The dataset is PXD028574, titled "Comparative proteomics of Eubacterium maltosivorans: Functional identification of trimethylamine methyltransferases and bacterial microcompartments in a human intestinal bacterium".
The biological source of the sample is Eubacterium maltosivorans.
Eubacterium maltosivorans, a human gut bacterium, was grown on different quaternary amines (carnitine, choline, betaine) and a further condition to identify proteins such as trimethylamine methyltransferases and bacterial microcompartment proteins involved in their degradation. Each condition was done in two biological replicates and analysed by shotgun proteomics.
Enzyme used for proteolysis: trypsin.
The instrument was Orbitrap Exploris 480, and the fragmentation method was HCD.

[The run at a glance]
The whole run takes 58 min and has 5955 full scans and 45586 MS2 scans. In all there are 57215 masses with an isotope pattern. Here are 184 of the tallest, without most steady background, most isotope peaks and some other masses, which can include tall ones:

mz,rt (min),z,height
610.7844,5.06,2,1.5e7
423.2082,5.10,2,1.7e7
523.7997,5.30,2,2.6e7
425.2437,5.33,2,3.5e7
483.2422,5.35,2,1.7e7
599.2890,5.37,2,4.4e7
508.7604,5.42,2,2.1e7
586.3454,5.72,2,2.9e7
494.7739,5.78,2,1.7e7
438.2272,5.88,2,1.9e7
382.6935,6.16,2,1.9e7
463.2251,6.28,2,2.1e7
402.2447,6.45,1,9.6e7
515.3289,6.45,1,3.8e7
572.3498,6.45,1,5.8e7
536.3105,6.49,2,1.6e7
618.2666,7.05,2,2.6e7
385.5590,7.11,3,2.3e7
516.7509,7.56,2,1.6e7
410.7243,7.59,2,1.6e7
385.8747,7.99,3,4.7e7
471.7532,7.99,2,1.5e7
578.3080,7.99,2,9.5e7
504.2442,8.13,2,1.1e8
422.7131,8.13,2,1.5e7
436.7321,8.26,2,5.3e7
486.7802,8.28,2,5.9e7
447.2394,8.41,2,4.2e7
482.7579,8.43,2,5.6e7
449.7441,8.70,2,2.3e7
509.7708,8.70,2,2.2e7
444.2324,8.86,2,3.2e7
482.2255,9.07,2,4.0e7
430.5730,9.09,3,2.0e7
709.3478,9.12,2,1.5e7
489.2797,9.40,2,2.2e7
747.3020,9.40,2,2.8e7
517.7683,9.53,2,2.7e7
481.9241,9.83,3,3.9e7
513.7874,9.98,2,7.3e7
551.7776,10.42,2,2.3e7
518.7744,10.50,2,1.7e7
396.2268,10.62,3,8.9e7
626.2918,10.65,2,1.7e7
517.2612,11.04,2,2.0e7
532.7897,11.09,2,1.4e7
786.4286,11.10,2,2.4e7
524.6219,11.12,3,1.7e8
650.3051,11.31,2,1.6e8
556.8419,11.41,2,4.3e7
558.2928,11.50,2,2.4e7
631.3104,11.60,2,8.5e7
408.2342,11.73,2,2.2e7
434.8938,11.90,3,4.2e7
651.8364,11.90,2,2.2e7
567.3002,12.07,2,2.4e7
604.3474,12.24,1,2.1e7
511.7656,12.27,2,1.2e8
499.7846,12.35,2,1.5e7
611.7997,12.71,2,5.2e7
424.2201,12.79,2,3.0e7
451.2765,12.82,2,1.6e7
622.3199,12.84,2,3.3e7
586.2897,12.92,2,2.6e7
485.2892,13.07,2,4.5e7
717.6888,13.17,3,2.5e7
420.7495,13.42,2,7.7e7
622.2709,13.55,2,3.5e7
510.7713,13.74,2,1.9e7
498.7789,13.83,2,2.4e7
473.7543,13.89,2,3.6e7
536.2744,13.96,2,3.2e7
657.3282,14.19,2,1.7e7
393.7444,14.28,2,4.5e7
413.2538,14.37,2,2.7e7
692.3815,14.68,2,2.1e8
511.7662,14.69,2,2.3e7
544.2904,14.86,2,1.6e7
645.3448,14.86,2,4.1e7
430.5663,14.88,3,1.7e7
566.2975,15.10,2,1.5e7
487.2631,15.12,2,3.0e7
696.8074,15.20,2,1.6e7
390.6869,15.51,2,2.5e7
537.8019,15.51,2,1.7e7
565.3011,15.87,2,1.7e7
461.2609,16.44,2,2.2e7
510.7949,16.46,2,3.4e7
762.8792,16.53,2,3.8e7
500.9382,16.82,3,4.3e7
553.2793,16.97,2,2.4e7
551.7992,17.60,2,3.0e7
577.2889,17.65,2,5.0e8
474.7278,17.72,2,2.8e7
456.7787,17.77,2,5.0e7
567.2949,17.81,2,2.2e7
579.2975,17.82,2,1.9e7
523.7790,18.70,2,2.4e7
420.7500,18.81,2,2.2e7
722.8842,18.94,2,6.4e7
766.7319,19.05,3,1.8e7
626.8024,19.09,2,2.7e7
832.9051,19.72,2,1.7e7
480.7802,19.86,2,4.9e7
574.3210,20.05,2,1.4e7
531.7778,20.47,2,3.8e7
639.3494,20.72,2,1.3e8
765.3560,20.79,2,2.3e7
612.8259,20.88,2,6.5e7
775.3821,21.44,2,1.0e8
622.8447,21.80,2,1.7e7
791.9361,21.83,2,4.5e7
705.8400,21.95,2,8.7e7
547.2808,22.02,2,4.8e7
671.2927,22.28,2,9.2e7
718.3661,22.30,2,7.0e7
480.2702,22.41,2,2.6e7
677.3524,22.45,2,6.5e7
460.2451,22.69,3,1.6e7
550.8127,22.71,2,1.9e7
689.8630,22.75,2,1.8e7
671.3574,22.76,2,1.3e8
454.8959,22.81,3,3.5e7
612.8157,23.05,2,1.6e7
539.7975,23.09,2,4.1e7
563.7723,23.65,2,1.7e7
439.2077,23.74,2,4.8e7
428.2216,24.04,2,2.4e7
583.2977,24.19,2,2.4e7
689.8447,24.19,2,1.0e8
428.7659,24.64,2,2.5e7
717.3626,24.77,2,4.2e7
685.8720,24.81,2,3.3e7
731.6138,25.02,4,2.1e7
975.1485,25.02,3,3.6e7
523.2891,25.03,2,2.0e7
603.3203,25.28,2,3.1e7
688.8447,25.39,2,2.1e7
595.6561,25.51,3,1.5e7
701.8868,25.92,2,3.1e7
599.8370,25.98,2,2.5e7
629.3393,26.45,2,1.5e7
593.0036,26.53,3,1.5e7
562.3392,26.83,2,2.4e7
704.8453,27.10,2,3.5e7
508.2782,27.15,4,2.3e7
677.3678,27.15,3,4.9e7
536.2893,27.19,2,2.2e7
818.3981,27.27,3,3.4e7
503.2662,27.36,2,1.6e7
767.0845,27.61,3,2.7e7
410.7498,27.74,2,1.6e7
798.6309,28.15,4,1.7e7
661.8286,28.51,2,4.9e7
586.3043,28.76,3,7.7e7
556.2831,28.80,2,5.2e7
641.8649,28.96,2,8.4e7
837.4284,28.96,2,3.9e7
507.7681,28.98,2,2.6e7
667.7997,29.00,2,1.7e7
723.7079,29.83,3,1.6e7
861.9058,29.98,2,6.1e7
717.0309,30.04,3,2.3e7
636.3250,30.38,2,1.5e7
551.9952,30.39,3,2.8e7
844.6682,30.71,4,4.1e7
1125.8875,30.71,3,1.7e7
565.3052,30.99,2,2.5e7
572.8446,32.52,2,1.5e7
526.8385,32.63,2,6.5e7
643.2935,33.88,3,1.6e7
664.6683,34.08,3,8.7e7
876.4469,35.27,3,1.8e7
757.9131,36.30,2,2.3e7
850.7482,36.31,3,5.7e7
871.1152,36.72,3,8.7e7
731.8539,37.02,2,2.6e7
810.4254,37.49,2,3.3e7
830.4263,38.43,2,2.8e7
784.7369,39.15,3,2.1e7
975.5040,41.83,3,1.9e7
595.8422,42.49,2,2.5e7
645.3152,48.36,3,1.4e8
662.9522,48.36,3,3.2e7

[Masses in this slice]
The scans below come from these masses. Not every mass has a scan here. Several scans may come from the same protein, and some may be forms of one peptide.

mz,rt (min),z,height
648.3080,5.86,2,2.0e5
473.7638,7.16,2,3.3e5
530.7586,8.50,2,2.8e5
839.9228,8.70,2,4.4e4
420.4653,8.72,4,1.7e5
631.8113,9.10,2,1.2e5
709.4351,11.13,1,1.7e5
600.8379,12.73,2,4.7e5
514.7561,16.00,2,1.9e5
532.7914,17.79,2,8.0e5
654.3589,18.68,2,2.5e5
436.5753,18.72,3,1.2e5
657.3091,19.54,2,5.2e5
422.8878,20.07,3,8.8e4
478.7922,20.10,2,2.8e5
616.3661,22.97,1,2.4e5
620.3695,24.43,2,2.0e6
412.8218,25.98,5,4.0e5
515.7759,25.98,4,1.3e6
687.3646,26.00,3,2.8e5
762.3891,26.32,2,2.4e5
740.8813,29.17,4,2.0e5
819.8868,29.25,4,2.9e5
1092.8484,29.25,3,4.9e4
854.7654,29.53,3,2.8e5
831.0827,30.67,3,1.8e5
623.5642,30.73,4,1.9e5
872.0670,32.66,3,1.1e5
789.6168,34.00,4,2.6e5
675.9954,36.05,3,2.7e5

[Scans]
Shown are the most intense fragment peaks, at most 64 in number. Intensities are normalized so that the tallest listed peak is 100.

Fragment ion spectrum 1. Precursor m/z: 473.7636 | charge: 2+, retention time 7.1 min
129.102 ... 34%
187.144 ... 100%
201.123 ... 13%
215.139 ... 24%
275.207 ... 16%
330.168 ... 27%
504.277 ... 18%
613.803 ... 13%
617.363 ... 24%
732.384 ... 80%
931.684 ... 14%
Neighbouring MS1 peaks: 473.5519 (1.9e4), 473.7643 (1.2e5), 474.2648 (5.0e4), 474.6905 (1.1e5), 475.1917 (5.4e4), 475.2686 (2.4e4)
Top candidate: TLDIGGDKK [99%]
Protein: Phosphoenolpyruvate-protein phosphotransferase (ptsP, A0A4P9CE02)
Assignments: 129.10 [y1-H2O]; 187.14 [a2]; 215.14 [b2]; 275.21 [y2]; 330.17 [b3]; 504.28 [y5]; 617.36 [y6]; 732.38 [y7]

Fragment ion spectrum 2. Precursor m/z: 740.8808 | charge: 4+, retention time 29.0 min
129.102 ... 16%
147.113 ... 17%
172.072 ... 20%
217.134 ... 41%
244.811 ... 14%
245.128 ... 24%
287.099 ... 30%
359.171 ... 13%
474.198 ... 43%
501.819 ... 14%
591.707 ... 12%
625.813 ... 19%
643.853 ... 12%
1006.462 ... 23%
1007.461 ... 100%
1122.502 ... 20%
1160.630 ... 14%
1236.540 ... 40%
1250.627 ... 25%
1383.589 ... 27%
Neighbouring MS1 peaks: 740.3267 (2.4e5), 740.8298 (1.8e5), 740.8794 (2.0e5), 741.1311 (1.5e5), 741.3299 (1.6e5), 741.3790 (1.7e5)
Top candidate: NGDMVVVDGLKGQAVINPTDDELAAYKK [60%]
Protein: Phosphoenolpyruvate-protein phosphotransferase (ptsP, A0A4P9CE02), if the peptide is right
Assignments: 129.10 [y1-H2O]; 147.11 [y1]; 172.07 [b2]; 287.10 [b3]; 625.81 [y11++]; 1250.63 [y11]

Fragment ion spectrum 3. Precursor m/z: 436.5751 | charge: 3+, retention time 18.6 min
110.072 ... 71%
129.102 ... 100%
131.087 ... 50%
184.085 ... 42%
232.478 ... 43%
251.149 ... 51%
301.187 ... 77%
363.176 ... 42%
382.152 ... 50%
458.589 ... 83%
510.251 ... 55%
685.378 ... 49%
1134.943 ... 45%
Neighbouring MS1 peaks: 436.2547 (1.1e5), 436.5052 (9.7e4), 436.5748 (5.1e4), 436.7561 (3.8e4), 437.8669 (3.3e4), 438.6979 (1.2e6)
Top candidate: HPQFIGPDAVVK [90%]
Protein: Glucose-1-phosphate adenylyltransferase (glgC, A0A4P9C7X1)
Assignments: 110.07 [imm H]; 129.10 [y1-H2O]; 363.18 [b3]; 510.25 [b4]; 685.38 [y7]

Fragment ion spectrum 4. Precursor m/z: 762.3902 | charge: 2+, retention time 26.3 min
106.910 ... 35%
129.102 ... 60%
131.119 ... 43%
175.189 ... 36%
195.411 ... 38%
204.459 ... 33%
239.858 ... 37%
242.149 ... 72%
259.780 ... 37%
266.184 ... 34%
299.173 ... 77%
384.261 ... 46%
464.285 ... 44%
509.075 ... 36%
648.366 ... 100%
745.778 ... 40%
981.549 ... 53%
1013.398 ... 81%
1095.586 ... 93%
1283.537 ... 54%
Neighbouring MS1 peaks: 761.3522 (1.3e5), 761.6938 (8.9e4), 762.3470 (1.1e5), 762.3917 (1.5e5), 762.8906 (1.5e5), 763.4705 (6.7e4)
Top candidate: ADLENGYLTITASR [60%]
Protein: Hsp20/alpha crystallin family protein (CPZ25_011040, A0A4P9CAI0), if the peptide is right
Assignments: 648.37 [y6]; 981.55 [y9]; 1095.59 [y10]

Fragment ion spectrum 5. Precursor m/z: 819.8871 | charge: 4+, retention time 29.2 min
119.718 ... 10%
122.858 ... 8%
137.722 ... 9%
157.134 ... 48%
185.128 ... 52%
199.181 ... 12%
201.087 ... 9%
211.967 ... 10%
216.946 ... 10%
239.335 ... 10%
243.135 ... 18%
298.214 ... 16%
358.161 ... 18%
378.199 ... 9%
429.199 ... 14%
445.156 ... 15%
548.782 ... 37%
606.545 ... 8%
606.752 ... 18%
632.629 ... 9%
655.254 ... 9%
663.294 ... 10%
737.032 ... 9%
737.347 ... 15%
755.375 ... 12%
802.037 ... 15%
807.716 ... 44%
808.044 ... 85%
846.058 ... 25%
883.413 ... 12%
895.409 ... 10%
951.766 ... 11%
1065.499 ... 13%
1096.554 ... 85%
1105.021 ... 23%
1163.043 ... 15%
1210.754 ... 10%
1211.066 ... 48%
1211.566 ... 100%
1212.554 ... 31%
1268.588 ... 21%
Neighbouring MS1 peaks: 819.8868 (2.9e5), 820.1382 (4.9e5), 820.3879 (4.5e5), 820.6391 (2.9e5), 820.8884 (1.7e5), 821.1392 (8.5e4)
Top candidate: ALIEDAENPDSENDFGHNVIPMLHEEGKR [60%]
Protein: Glucose-1-phosphate adenylyltransferase (glgC, A0A4P9C7X1), if the peptide is right
Assignments: 157.13 [a2]; 185.13 [b2]; 201.09 [int(AE)]; 243.14 [int(IE)]; 298.21 [b3]; 358.16 [int(IED)]; 378.20 [y6++]; 429.20 [int(IEDA)]; 445.16 [int(EDAE)]; 548.78 [y9++]; 737.03 [y19+++]; 755.38 [y6]; 807.72 [y21+++]; 808.04 [y21+++ M+1]; 1096.55 [y9]; 1105.02 [y19++]; 1211.07 [y21++]; 1211.57 [y21++ M+1]

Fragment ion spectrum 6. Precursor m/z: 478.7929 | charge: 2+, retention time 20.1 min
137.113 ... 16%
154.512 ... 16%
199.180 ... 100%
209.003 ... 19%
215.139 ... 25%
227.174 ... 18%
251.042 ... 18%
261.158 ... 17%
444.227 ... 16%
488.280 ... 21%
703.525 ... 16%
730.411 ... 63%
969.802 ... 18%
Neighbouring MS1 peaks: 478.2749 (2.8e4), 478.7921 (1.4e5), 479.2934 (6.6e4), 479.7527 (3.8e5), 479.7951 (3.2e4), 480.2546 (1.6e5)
Top candidate: LIELINNK [90%]
Protein: HPr family phosphocarrier protein (CPZ25_001015, A0A4P9CF37)
Assignments: 199.18 [a2]; 227.17 [b2]; 261.16 [y2]; 488.28 [y4]; 730.41 [y6]

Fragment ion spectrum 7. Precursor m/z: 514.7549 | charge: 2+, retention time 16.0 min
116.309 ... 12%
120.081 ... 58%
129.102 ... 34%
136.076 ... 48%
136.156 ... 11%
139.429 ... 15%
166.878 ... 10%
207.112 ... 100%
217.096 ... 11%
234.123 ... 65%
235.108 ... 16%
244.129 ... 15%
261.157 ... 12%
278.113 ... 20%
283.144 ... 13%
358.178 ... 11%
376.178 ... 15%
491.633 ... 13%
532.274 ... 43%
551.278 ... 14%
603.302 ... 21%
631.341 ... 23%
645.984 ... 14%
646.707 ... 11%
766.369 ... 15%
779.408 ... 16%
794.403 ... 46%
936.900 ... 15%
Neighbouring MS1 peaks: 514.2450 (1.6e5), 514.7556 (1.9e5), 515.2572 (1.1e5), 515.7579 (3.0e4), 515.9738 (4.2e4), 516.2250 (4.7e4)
Top candidate: SFYVGDNVK [90%]
Protein: Hsp20/alpha crystallin family protein (CPZ25_011040, A0A4P9CAI0)
Assignments: 120.08 [imm F]; 129.10 [y1-H2O]; 136.08 [imm Y]; 207.11 [a2]; 217.10 [b2-H2O]; 235.11 [b2]; 532.27 [y5]; 631.34 [y6]; 794.40 [y7]

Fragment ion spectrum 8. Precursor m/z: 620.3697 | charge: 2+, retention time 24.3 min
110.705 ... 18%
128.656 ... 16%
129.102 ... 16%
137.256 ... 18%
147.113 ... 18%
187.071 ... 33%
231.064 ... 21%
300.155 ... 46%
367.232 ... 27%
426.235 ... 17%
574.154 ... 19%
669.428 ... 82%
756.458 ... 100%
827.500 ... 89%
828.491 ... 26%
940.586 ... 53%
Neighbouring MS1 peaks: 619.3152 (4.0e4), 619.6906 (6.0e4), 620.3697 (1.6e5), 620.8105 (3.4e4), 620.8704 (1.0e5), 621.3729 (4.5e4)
Top candidate: EGIIASPGIAIAK [99%]
Protein: Phosphoenolpyruvate-protein phosphotransferase (ptsP, A0A4P9CE02)
Assignments: 129.10 [y1-H2O]; 147.11 [y1]; 187.07 [b2]; 300.16 [b3]; 669.43 [y7]; 756.46 [y8]; 827.50 [y9]; 940.59 [y10]

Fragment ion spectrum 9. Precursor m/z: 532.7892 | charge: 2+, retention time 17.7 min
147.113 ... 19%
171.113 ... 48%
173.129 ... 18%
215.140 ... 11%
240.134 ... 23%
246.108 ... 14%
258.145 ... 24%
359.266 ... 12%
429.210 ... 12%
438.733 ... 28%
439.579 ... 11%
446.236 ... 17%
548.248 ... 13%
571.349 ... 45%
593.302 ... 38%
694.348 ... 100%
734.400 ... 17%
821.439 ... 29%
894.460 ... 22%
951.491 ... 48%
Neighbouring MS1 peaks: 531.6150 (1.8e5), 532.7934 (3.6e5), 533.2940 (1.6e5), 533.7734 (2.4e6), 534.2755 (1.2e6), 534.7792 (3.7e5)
Top candidate: LGSLTFNNAK [99%]
Protein: Glucose-1-phosphate adenylyltransferase (glgC, A0A4P9C7X1)
Assignments: 147.11 [y1]; 171.11 [b2]; 215.14 [int(LT)]; 240.13 [b3-H2O]; 258.15 [b3]; 429.21 [y4-NH3]; 438.73 [y8-H2O++]; 446.24 [y4]; 593.30 [y5]; 694.35 [y6]; 894.46 [y8]; 951.49 [y9]

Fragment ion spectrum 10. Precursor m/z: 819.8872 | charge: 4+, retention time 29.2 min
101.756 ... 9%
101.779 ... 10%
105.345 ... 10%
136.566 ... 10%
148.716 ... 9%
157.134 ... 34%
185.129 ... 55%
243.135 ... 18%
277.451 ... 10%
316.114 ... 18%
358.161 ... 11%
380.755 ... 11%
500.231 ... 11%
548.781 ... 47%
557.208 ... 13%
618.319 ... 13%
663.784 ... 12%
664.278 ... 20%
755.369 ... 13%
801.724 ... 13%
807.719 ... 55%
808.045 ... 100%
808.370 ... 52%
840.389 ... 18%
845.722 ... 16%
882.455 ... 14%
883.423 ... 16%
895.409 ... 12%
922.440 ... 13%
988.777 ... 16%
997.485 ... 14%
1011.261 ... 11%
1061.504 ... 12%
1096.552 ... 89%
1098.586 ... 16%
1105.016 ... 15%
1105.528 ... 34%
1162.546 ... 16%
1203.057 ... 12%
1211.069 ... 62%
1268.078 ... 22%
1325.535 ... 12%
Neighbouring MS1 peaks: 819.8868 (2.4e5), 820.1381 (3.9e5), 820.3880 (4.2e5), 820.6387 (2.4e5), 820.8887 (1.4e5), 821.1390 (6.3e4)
Top candidate: ALIEDAENPDSENDFGHNVIPMLHEEGKR [90%]
Protein: Glucose-1-phosphate adenylyltransferase (glgC, A0A4P9C7X1)
Assignments: 157.13 [a2]; 185.13 [b2]; 243.14 [int(IE)]; 316.11 [int(EDA)]; 358.16 [int(IED)]; 548.78 [y9++]; 618.32 [y5]; 755.37 [y6]; 807.72 [y21+++]; 845.72 [y22+++]; 882.46 [y15++]; 1061.50 [y18++]; 1096.55 [y9]; 1105.02 [y19++]; 1162.55 [y20++]; 1211.07 [y21++]; 1268.08 [y22++]

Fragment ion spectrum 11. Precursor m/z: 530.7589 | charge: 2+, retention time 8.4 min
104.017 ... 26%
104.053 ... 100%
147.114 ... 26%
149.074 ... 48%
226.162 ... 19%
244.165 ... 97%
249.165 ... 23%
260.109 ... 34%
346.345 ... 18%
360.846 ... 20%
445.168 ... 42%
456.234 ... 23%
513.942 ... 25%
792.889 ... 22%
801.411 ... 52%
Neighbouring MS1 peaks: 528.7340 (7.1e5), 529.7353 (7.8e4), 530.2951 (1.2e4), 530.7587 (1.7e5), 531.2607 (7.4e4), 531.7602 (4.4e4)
Top candidate: MQNTNDIPK [90%]
Protein: pyridoxal kinase (CPZ25_004070, A0A4P9C5A3)
Assignments: 104.05 [imm M]; 147.11 [y1]; 244.17 [y2]; 260.11 [b2]; 445.17 [int(NTND)]; 456.23 [y8-H2O++]; 801.41 [y7]

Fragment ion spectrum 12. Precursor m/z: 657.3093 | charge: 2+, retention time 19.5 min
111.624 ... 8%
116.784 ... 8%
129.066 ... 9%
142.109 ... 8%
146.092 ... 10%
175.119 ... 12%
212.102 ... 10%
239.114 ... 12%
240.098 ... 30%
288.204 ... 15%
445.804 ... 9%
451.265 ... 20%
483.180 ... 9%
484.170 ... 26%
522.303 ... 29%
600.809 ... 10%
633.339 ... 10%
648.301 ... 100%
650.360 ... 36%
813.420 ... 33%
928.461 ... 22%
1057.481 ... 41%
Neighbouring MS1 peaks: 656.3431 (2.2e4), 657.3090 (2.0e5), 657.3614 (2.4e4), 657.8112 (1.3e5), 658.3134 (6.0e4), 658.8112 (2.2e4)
Top candidate: QQEDYQAYIR [99%]
Protein: Phosphoenolpyruvate-protein phosphotransferase (ptsP, A0A4P9CE02)
Assignments: 175.12 [y1]; 239.11 [b2-H2O]; 240.10 [b2-NH3]; 288.20 [y2]; 451.27 [y3]; 483.18 [b4-H2O]; 484.17 [b4-NH3]; 522.30 [y4]; 633.34 [y5-NH3]; 648.30 [parent-H2O++]; 650.36 [y5]; 813.42 [y6]; 928.46 [y7]; 1057.48 [y8]

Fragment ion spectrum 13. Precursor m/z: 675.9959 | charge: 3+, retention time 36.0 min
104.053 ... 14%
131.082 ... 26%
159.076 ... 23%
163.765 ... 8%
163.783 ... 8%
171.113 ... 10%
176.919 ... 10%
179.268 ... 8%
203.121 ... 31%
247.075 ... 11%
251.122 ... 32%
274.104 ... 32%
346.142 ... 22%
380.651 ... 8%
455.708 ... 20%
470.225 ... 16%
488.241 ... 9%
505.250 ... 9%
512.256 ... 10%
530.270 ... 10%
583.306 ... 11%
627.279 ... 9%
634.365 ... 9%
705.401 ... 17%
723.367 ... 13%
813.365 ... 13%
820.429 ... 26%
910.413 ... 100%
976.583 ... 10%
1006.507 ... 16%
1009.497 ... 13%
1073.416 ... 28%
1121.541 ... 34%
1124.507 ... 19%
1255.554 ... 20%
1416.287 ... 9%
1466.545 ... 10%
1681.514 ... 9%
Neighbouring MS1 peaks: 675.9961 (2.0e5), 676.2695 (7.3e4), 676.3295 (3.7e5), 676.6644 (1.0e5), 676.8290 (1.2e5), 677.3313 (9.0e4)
Top candidate: SADLTIAVMDVPWDEAHR [99%]
Protein: Glucose-1-phosphate adenylyltransferase (glgC, A0A4P9C7X1)
Assignments: 104.05 [imm M]; 131.08 [a2]; 159.08 [b2]; 171.11 [int(AV)]; 247.08 [int(MD)]; 274.10 [b3]; 455.71 [y7++]; 470.23 [b5-H2O]; 488.24 [b5]; 505.25 [y8++]; 512.26 [y4]; 583.31 [b6-H2O]; 627.28 [y5]; 813.37 [y6]; 910.41 [y7]; 1009.50 [y8]; 1124.51 [y9]; 1255.55 [y10]
Another precursor seems to contribute: MVDWDAIQAFR, 2+, precursor 676.33. Ions: 346.14 [b3]; 634.37 [y5]; 705.40 [y6]; 820.43 [y7]; 1006.51 [y8]; 1121.54 [y9]

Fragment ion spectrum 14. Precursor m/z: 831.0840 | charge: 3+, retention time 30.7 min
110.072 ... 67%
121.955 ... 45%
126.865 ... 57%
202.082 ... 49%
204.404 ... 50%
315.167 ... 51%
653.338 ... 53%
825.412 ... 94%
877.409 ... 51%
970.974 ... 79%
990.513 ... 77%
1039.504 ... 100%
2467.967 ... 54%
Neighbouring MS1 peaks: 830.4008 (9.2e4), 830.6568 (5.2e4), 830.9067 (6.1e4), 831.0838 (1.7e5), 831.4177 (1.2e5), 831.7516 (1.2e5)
Top candidate: NSIVHTGAVIEDGAHLENCIVGSR [90%]
Protein: Glucose-1-phosphate adenylyltransferase (glgC, A0A4P9C7X1)
Assignments: 110.07 [imm H]; 202.08 [b2]; 315.17 [b3]; 825.41 [parent-NH3+++]; 877.41 [y8]; 970.97 [y19++]; 990.51 [y9]; 1039.50 [y20++]

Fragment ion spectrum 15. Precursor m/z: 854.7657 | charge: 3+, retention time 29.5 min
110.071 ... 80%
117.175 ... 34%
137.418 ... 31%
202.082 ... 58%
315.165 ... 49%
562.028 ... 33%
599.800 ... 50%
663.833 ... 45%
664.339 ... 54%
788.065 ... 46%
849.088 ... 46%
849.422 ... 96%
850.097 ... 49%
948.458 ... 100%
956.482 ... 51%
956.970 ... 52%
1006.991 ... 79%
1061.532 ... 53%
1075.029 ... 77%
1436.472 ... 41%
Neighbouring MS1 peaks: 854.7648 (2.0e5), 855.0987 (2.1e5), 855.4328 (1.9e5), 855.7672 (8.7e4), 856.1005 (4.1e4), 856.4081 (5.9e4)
Top candidate: NSIVHTGAVIEDGAHLENC[+71.0371]IVGSR [35%]
Protein: Glucose-1-phosphate adenylyltransferase (glgC, A0A4P9C7X1), if the peptide is right
Assignments: 110.07 [imm H]; 202.08 [b2]; 315.17 [b3]; 599.80 [y10++]; 663.83 [y12++]; 664.34 [y12++ M+1]; 849.09 [parent-NH3+++]; 849.42 [parent-NH3+++ M+1]; 948.46 [y8]; 1061.53 [y9]; 1075.03 [y20++]

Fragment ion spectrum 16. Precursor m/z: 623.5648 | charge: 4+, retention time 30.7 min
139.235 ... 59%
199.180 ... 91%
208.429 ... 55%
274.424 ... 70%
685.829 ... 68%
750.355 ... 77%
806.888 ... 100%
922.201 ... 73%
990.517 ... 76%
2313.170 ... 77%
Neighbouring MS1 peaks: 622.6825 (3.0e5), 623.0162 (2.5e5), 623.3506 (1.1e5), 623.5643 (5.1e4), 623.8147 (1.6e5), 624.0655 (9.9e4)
Top candidate: NSIVHTGAVIEDGAHLENCIVGSR [60%]
Protein: Glucose-1-phosphate adenylyltransferase (glgC, A0A4P9C7X1), if the peptide is right
Assignments: 685.83 [y13++]; 750.36 [y14++]; 806.89 [y15++]; 990.52 [y9]

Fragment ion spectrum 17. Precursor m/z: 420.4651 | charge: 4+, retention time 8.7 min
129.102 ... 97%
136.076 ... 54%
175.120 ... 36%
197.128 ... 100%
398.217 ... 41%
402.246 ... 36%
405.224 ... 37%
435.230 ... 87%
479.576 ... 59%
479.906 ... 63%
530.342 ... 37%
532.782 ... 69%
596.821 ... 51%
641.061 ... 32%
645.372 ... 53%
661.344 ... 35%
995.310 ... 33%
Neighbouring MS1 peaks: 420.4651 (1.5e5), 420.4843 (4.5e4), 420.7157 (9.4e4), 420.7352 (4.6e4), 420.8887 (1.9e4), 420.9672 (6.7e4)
Top candidate: ELDEKGQAYDKNIR [99%]
Protein: Phosphoenolpyruvate-protein phosphotransferase (ptsP, A0A4P9CE02)
Assignments: 136.08 [imm Y]; 175.12 [y1]; 398.22 [y10+++]; 402.25 [y3]; 479.58 [y12+++]; 479.91 [y12+++ M+1]; 530.34 [y4]; 532.78 [y9++]; 596.82 [y10++]; 645.37 [y5]; 661.34 [y11++]

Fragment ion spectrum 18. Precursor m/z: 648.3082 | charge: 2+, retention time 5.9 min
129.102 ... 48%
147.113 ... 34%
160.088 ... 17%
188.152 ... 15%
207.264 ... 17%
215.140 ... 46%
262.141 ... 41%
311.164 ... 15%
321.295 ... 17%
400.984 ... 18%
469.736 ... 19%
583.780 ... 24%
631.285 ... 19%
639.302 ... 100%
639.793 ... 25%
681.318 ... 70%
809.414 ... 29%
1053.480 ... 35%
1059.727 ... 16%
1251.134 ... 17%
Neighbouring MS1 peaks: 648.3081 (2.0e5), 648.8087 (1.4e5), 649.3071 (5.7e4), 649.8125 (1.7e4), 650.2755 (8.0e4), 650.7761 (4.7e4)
Relative to scan 17, the neutral mass is about 383.23 Da lighter. Shifted by that mass, divided by the ion's charge: that scan's y4 to 147.11 (y1 here), y5 to 262.14 (y2 here), y11++ to 469.74 (y8++ here).
Top candidate: ELDEKGQAYDK [99%]
Protein: Phosphoenolpyruvate-protein phosphotransferase (ptsP, A0A4P9CE02)
Assignments: 129.10 [y1-H2O]; 147.11 [y1]; 215.14 [a2]; 262.14 [y2]; 469.74 [y8++]; 583.78 [y10++]; 639.30 [parent-H2O++]; 639.79 [parent-NH3++]; 681.32 [y6]; 809.41 [y7]; 1053.48 [y9]

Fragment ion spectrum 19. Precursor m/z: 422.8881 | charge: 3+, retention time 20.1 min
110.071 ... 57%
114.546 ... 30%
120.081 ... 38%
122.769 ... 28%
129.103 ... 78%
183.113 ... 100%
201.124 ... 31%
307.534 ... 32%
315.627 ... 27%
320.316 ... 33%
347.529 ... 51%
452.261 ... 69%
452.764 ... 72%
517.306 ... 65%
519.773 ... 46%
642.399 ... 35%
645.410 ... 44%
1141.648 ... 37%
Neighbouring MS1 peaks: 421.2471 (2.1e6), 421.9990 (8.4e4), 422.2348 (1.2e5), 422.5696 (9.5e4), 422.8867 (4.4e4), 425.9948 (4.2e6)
Top candidate: EVDMFKTQLR [90%]
Protein: Phosphoenolpyruvate-protein phosphotransferase (ptsP, A0A4P9CE02)
Assignments: 120.08 [imm F]; 201.12 [a2]; 517.31 [y4]; 519.77 [y8++]; 645.41 [y5]

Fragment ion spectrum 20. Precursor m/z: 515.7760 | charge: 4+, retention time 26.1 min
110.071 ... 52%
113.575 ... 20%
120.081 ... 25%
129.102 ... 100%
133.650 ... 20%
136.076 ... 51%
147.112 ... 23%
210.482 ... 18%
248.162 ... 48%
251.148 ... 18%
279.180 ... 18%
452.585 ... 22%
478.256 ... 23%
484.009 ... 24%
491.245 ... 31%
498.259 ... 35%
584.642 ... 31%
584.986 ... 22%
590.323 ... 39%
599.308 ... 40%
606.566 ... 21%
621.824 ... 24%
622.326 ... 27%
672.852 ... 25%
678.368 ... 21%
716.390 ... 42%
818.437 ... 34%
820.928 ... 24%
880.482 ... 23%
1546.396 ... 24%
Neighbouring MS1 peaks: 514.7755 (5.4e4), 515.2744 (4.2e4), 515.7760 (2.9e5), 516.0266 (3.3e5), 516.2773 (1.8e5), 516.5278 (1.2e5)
Top candidate: AGYKDGILHLEFPKNETK [99%]
Protein: Hsp20/alpha crystallin family protein (CPZ25_011040, A0A4P9CAI0)
Assignments: 110.07 [imm H]; 120.08 [imm F]; 129.10 [y1-H2O]; 136.08 [imm Y]; 147.11 [y1]; 248.16 [y2]; 251.15 [int(LH)]; 452.59 [y11+++]; 478.26 [b9++]; 491.25 [y4]; 590.32 [y15+++]; 599.31 [b11++]; 621.82 [y10++]; 622.33 [y10++ M+1]; 672.85 [b12++]; 678.37 [y11++]; 716.39 [y6]; 818.44 [b8]; 820.93 [y14++]

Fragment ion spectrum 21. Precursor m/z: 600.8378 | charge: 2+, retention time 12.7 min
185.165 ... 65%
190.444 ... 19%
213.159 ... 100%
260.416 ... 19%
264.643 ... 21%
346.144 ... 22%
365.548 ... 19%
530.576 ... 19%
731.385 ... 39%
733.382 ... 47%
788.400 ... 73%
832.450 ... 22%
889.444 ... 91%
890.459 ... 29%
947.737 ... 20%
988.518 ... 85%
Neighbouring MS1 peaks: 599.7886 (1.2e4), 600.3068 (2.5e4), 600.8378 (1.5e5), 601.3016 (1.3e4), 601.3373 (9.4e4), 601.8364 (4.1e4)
Top candidate: VLVTGSNGQLGR [90%]
Protein: dTDP-4-dehydrorhamnose reductase (rfbD, A0A4P9C9X3)
Assignments: 185.17 [a2]; 213.16 [b2]; 731.39 [y7]; 788.40 [y8]; 889.44 [y9]; 988.52 [y10]

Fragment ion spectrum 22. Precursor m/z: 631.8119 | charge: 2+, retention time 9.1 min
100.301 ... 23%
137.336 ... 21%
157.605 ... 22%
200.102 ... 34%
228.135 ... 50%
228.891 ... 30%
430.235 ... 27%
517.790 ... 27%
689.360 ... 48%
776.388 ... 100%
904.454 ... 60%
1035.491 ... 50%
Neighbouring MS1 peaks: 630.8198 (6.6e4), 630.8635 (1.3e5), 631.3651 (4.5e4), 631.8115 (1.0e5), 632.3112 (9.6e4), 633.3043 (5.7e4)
Top candidate: INMQSGTTPGTR [90%]
Protein: LysR family transcriptional regulator (CPZ25_014260, A0A4P9CC67)
Assignments: 228.14 [b2]; 430.24 [y4]; 689.36 [y7]; 776.39 [y8]; 904.45 [y9]; 1035.49 [y10]

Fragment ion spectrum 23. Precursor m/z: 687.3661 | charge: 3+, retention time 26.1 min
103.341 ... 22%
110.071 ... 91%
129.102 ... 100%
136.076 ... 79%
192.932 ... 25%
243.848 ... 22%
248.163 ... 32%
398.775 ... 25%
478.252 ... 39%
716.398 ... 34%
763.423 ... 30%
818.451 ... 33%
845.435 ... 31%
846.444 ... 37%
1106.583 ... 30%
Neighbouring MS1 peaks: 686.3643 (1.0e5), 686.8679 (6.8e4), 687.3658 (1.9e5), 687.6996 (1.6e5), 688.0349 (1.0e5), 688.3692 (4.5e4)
Same neutral mass as scan 20, in a different charge state and at about the same time. Recurring here: that scan's b8, b9++, y2 and y6.
Top candidate: AGYKDGILHLEFPKNETK [90%]
Protein: Hsp20/alpha crystallin family protein (CPZ25_011040, A0A4P9CAI0)
Assignments: 110.07 [imm H]; 129.10 [y1-H2O]; 136.08 [imm Y]; 248.16 [y2]; 478.25 [b9++]; 716.40 [y6]; 763.42 [y13++]; 818.45 [b8]; 846.44 [y7-NH3]

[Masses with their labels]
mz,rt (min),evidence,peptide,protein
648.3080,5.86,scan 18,ELDEKGQAYDK,ptsP
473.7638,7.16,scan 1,TLDIGGDKK,ptsP
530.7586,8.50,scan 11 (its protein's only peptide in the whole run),MQNTNDIPK,pyridoxal kinase (A0A4P9C5A3) (rests on one peptide)
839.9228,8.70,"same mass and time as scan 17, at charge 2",ELDEKGQAYDKNIR,ptsP
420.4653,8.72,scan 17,ELDEKGQAYDKNIR,ptsP
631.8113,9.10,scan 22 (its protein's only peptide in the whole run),INMQSGTTPGTR,LysR family transcriptional regulator (A0A4P9CC67) (rests on one peptide)
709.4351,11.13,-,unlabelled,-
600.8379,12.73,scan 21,VLVTGSNGQLGR,rfbD
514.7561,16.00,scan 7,SFYVGDNVK,Hsp20/alpha crystallin family protein (A0A4P9CAI0)
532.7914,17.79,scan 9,LGSLTFNNAK,glgC
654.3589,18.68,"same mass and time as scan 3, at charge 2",HPQFIGPDAVVK,glgC
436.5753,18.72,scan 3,HPQFIGPDAVVK,glgC
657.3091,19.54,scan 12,QQEDYQAYIR,ptsP
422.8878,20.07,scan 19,EVDMFKTQLR,ptsP
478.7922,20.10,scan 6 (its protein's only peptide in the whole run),LIELINNK,HPr family phosphocarrier protein (A0A4P9CF37) (rests on one peptide)
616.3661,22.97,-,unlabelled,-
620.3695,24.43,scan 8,EGIIASPGIAIAK,ptsP
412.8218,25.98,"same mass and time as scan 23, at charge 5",AGYKDGILHLEFPKNETK,Hsp20/alpha crystallin family protein (A0A4P9CAI0)
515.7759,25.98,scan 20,AGYKDGILHLEFPKNETK,Hsp20/alpha crystallin family protein (A0A4P9CAI0)
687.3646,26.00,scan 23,AGYKDGILHLEFPKNETK,Hsp20/alpha crystallin family protein (A0A4P9CAI0)
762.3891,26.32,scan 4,ADLENGYLTITASR (uncertain),"Hsp20/alpha crystallin family protein (A0A4P9CAI0), if the peptide is right"
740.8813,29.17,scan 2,NGDMVVVDGLKGQAVINPTDDELAAYKK (uncertain),"ptsP, if the peptide is right"
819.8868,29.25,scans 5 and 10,ALIEDAENPDSENDFGHNVIPMLHEEGKR,glgC
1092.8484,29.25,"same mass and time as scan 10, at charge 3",ALIEDAENPDSENDFGHNVIPMLHEEGKR,glgC
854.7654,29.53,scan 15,NSIVHTGAVIEDGAHLENC[+71.0371]IVGSR (only a guess),"glgC, if the peptide is right"
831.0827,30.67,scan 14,NSIVHTGAVIEDGAHLENCIVGSR,glgC
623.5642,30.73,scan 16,NSIVHTGAVIEDGAHLENCIVGSR (uncertain),"glgC, if the peptide is right"
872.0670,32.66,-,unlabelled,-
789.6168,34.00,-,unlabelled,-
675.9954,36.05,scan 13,SADLTIAVMDVPWDEAHR,glgC

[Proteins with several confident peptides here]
- Scans 1, 8, 12, 17, 18 and 19: 6 peptides of Phosphoenolpyruvate-protein phosphotransferase (ptsP, A0A4P9CE02). These scans cover residues 4-16, 241-250, 332-340, 365-374 and 411-424 of its 577 residues. Scan 2 may belong here too.
- Scans 3, 9, 10, 13 and 14: 5 peptides of Glucose-1-phosphate adenylyltransferase (glgC, A0A4P9C7X1). These scans cover residues 18-27, 145-162, 204-232, 282-293 and 326-349 of its 374 residues. Scans 5, 15 and 16 may belong here too.
- Scans 7, 20 and 23: 2 peptides of Hsp20/alpha crystallin family protein (CPZ25_011040, A0A4P9CAI0). These scans cover residues 98-106 and 112-129 of its 140 residues. Scan 4 may belong here too.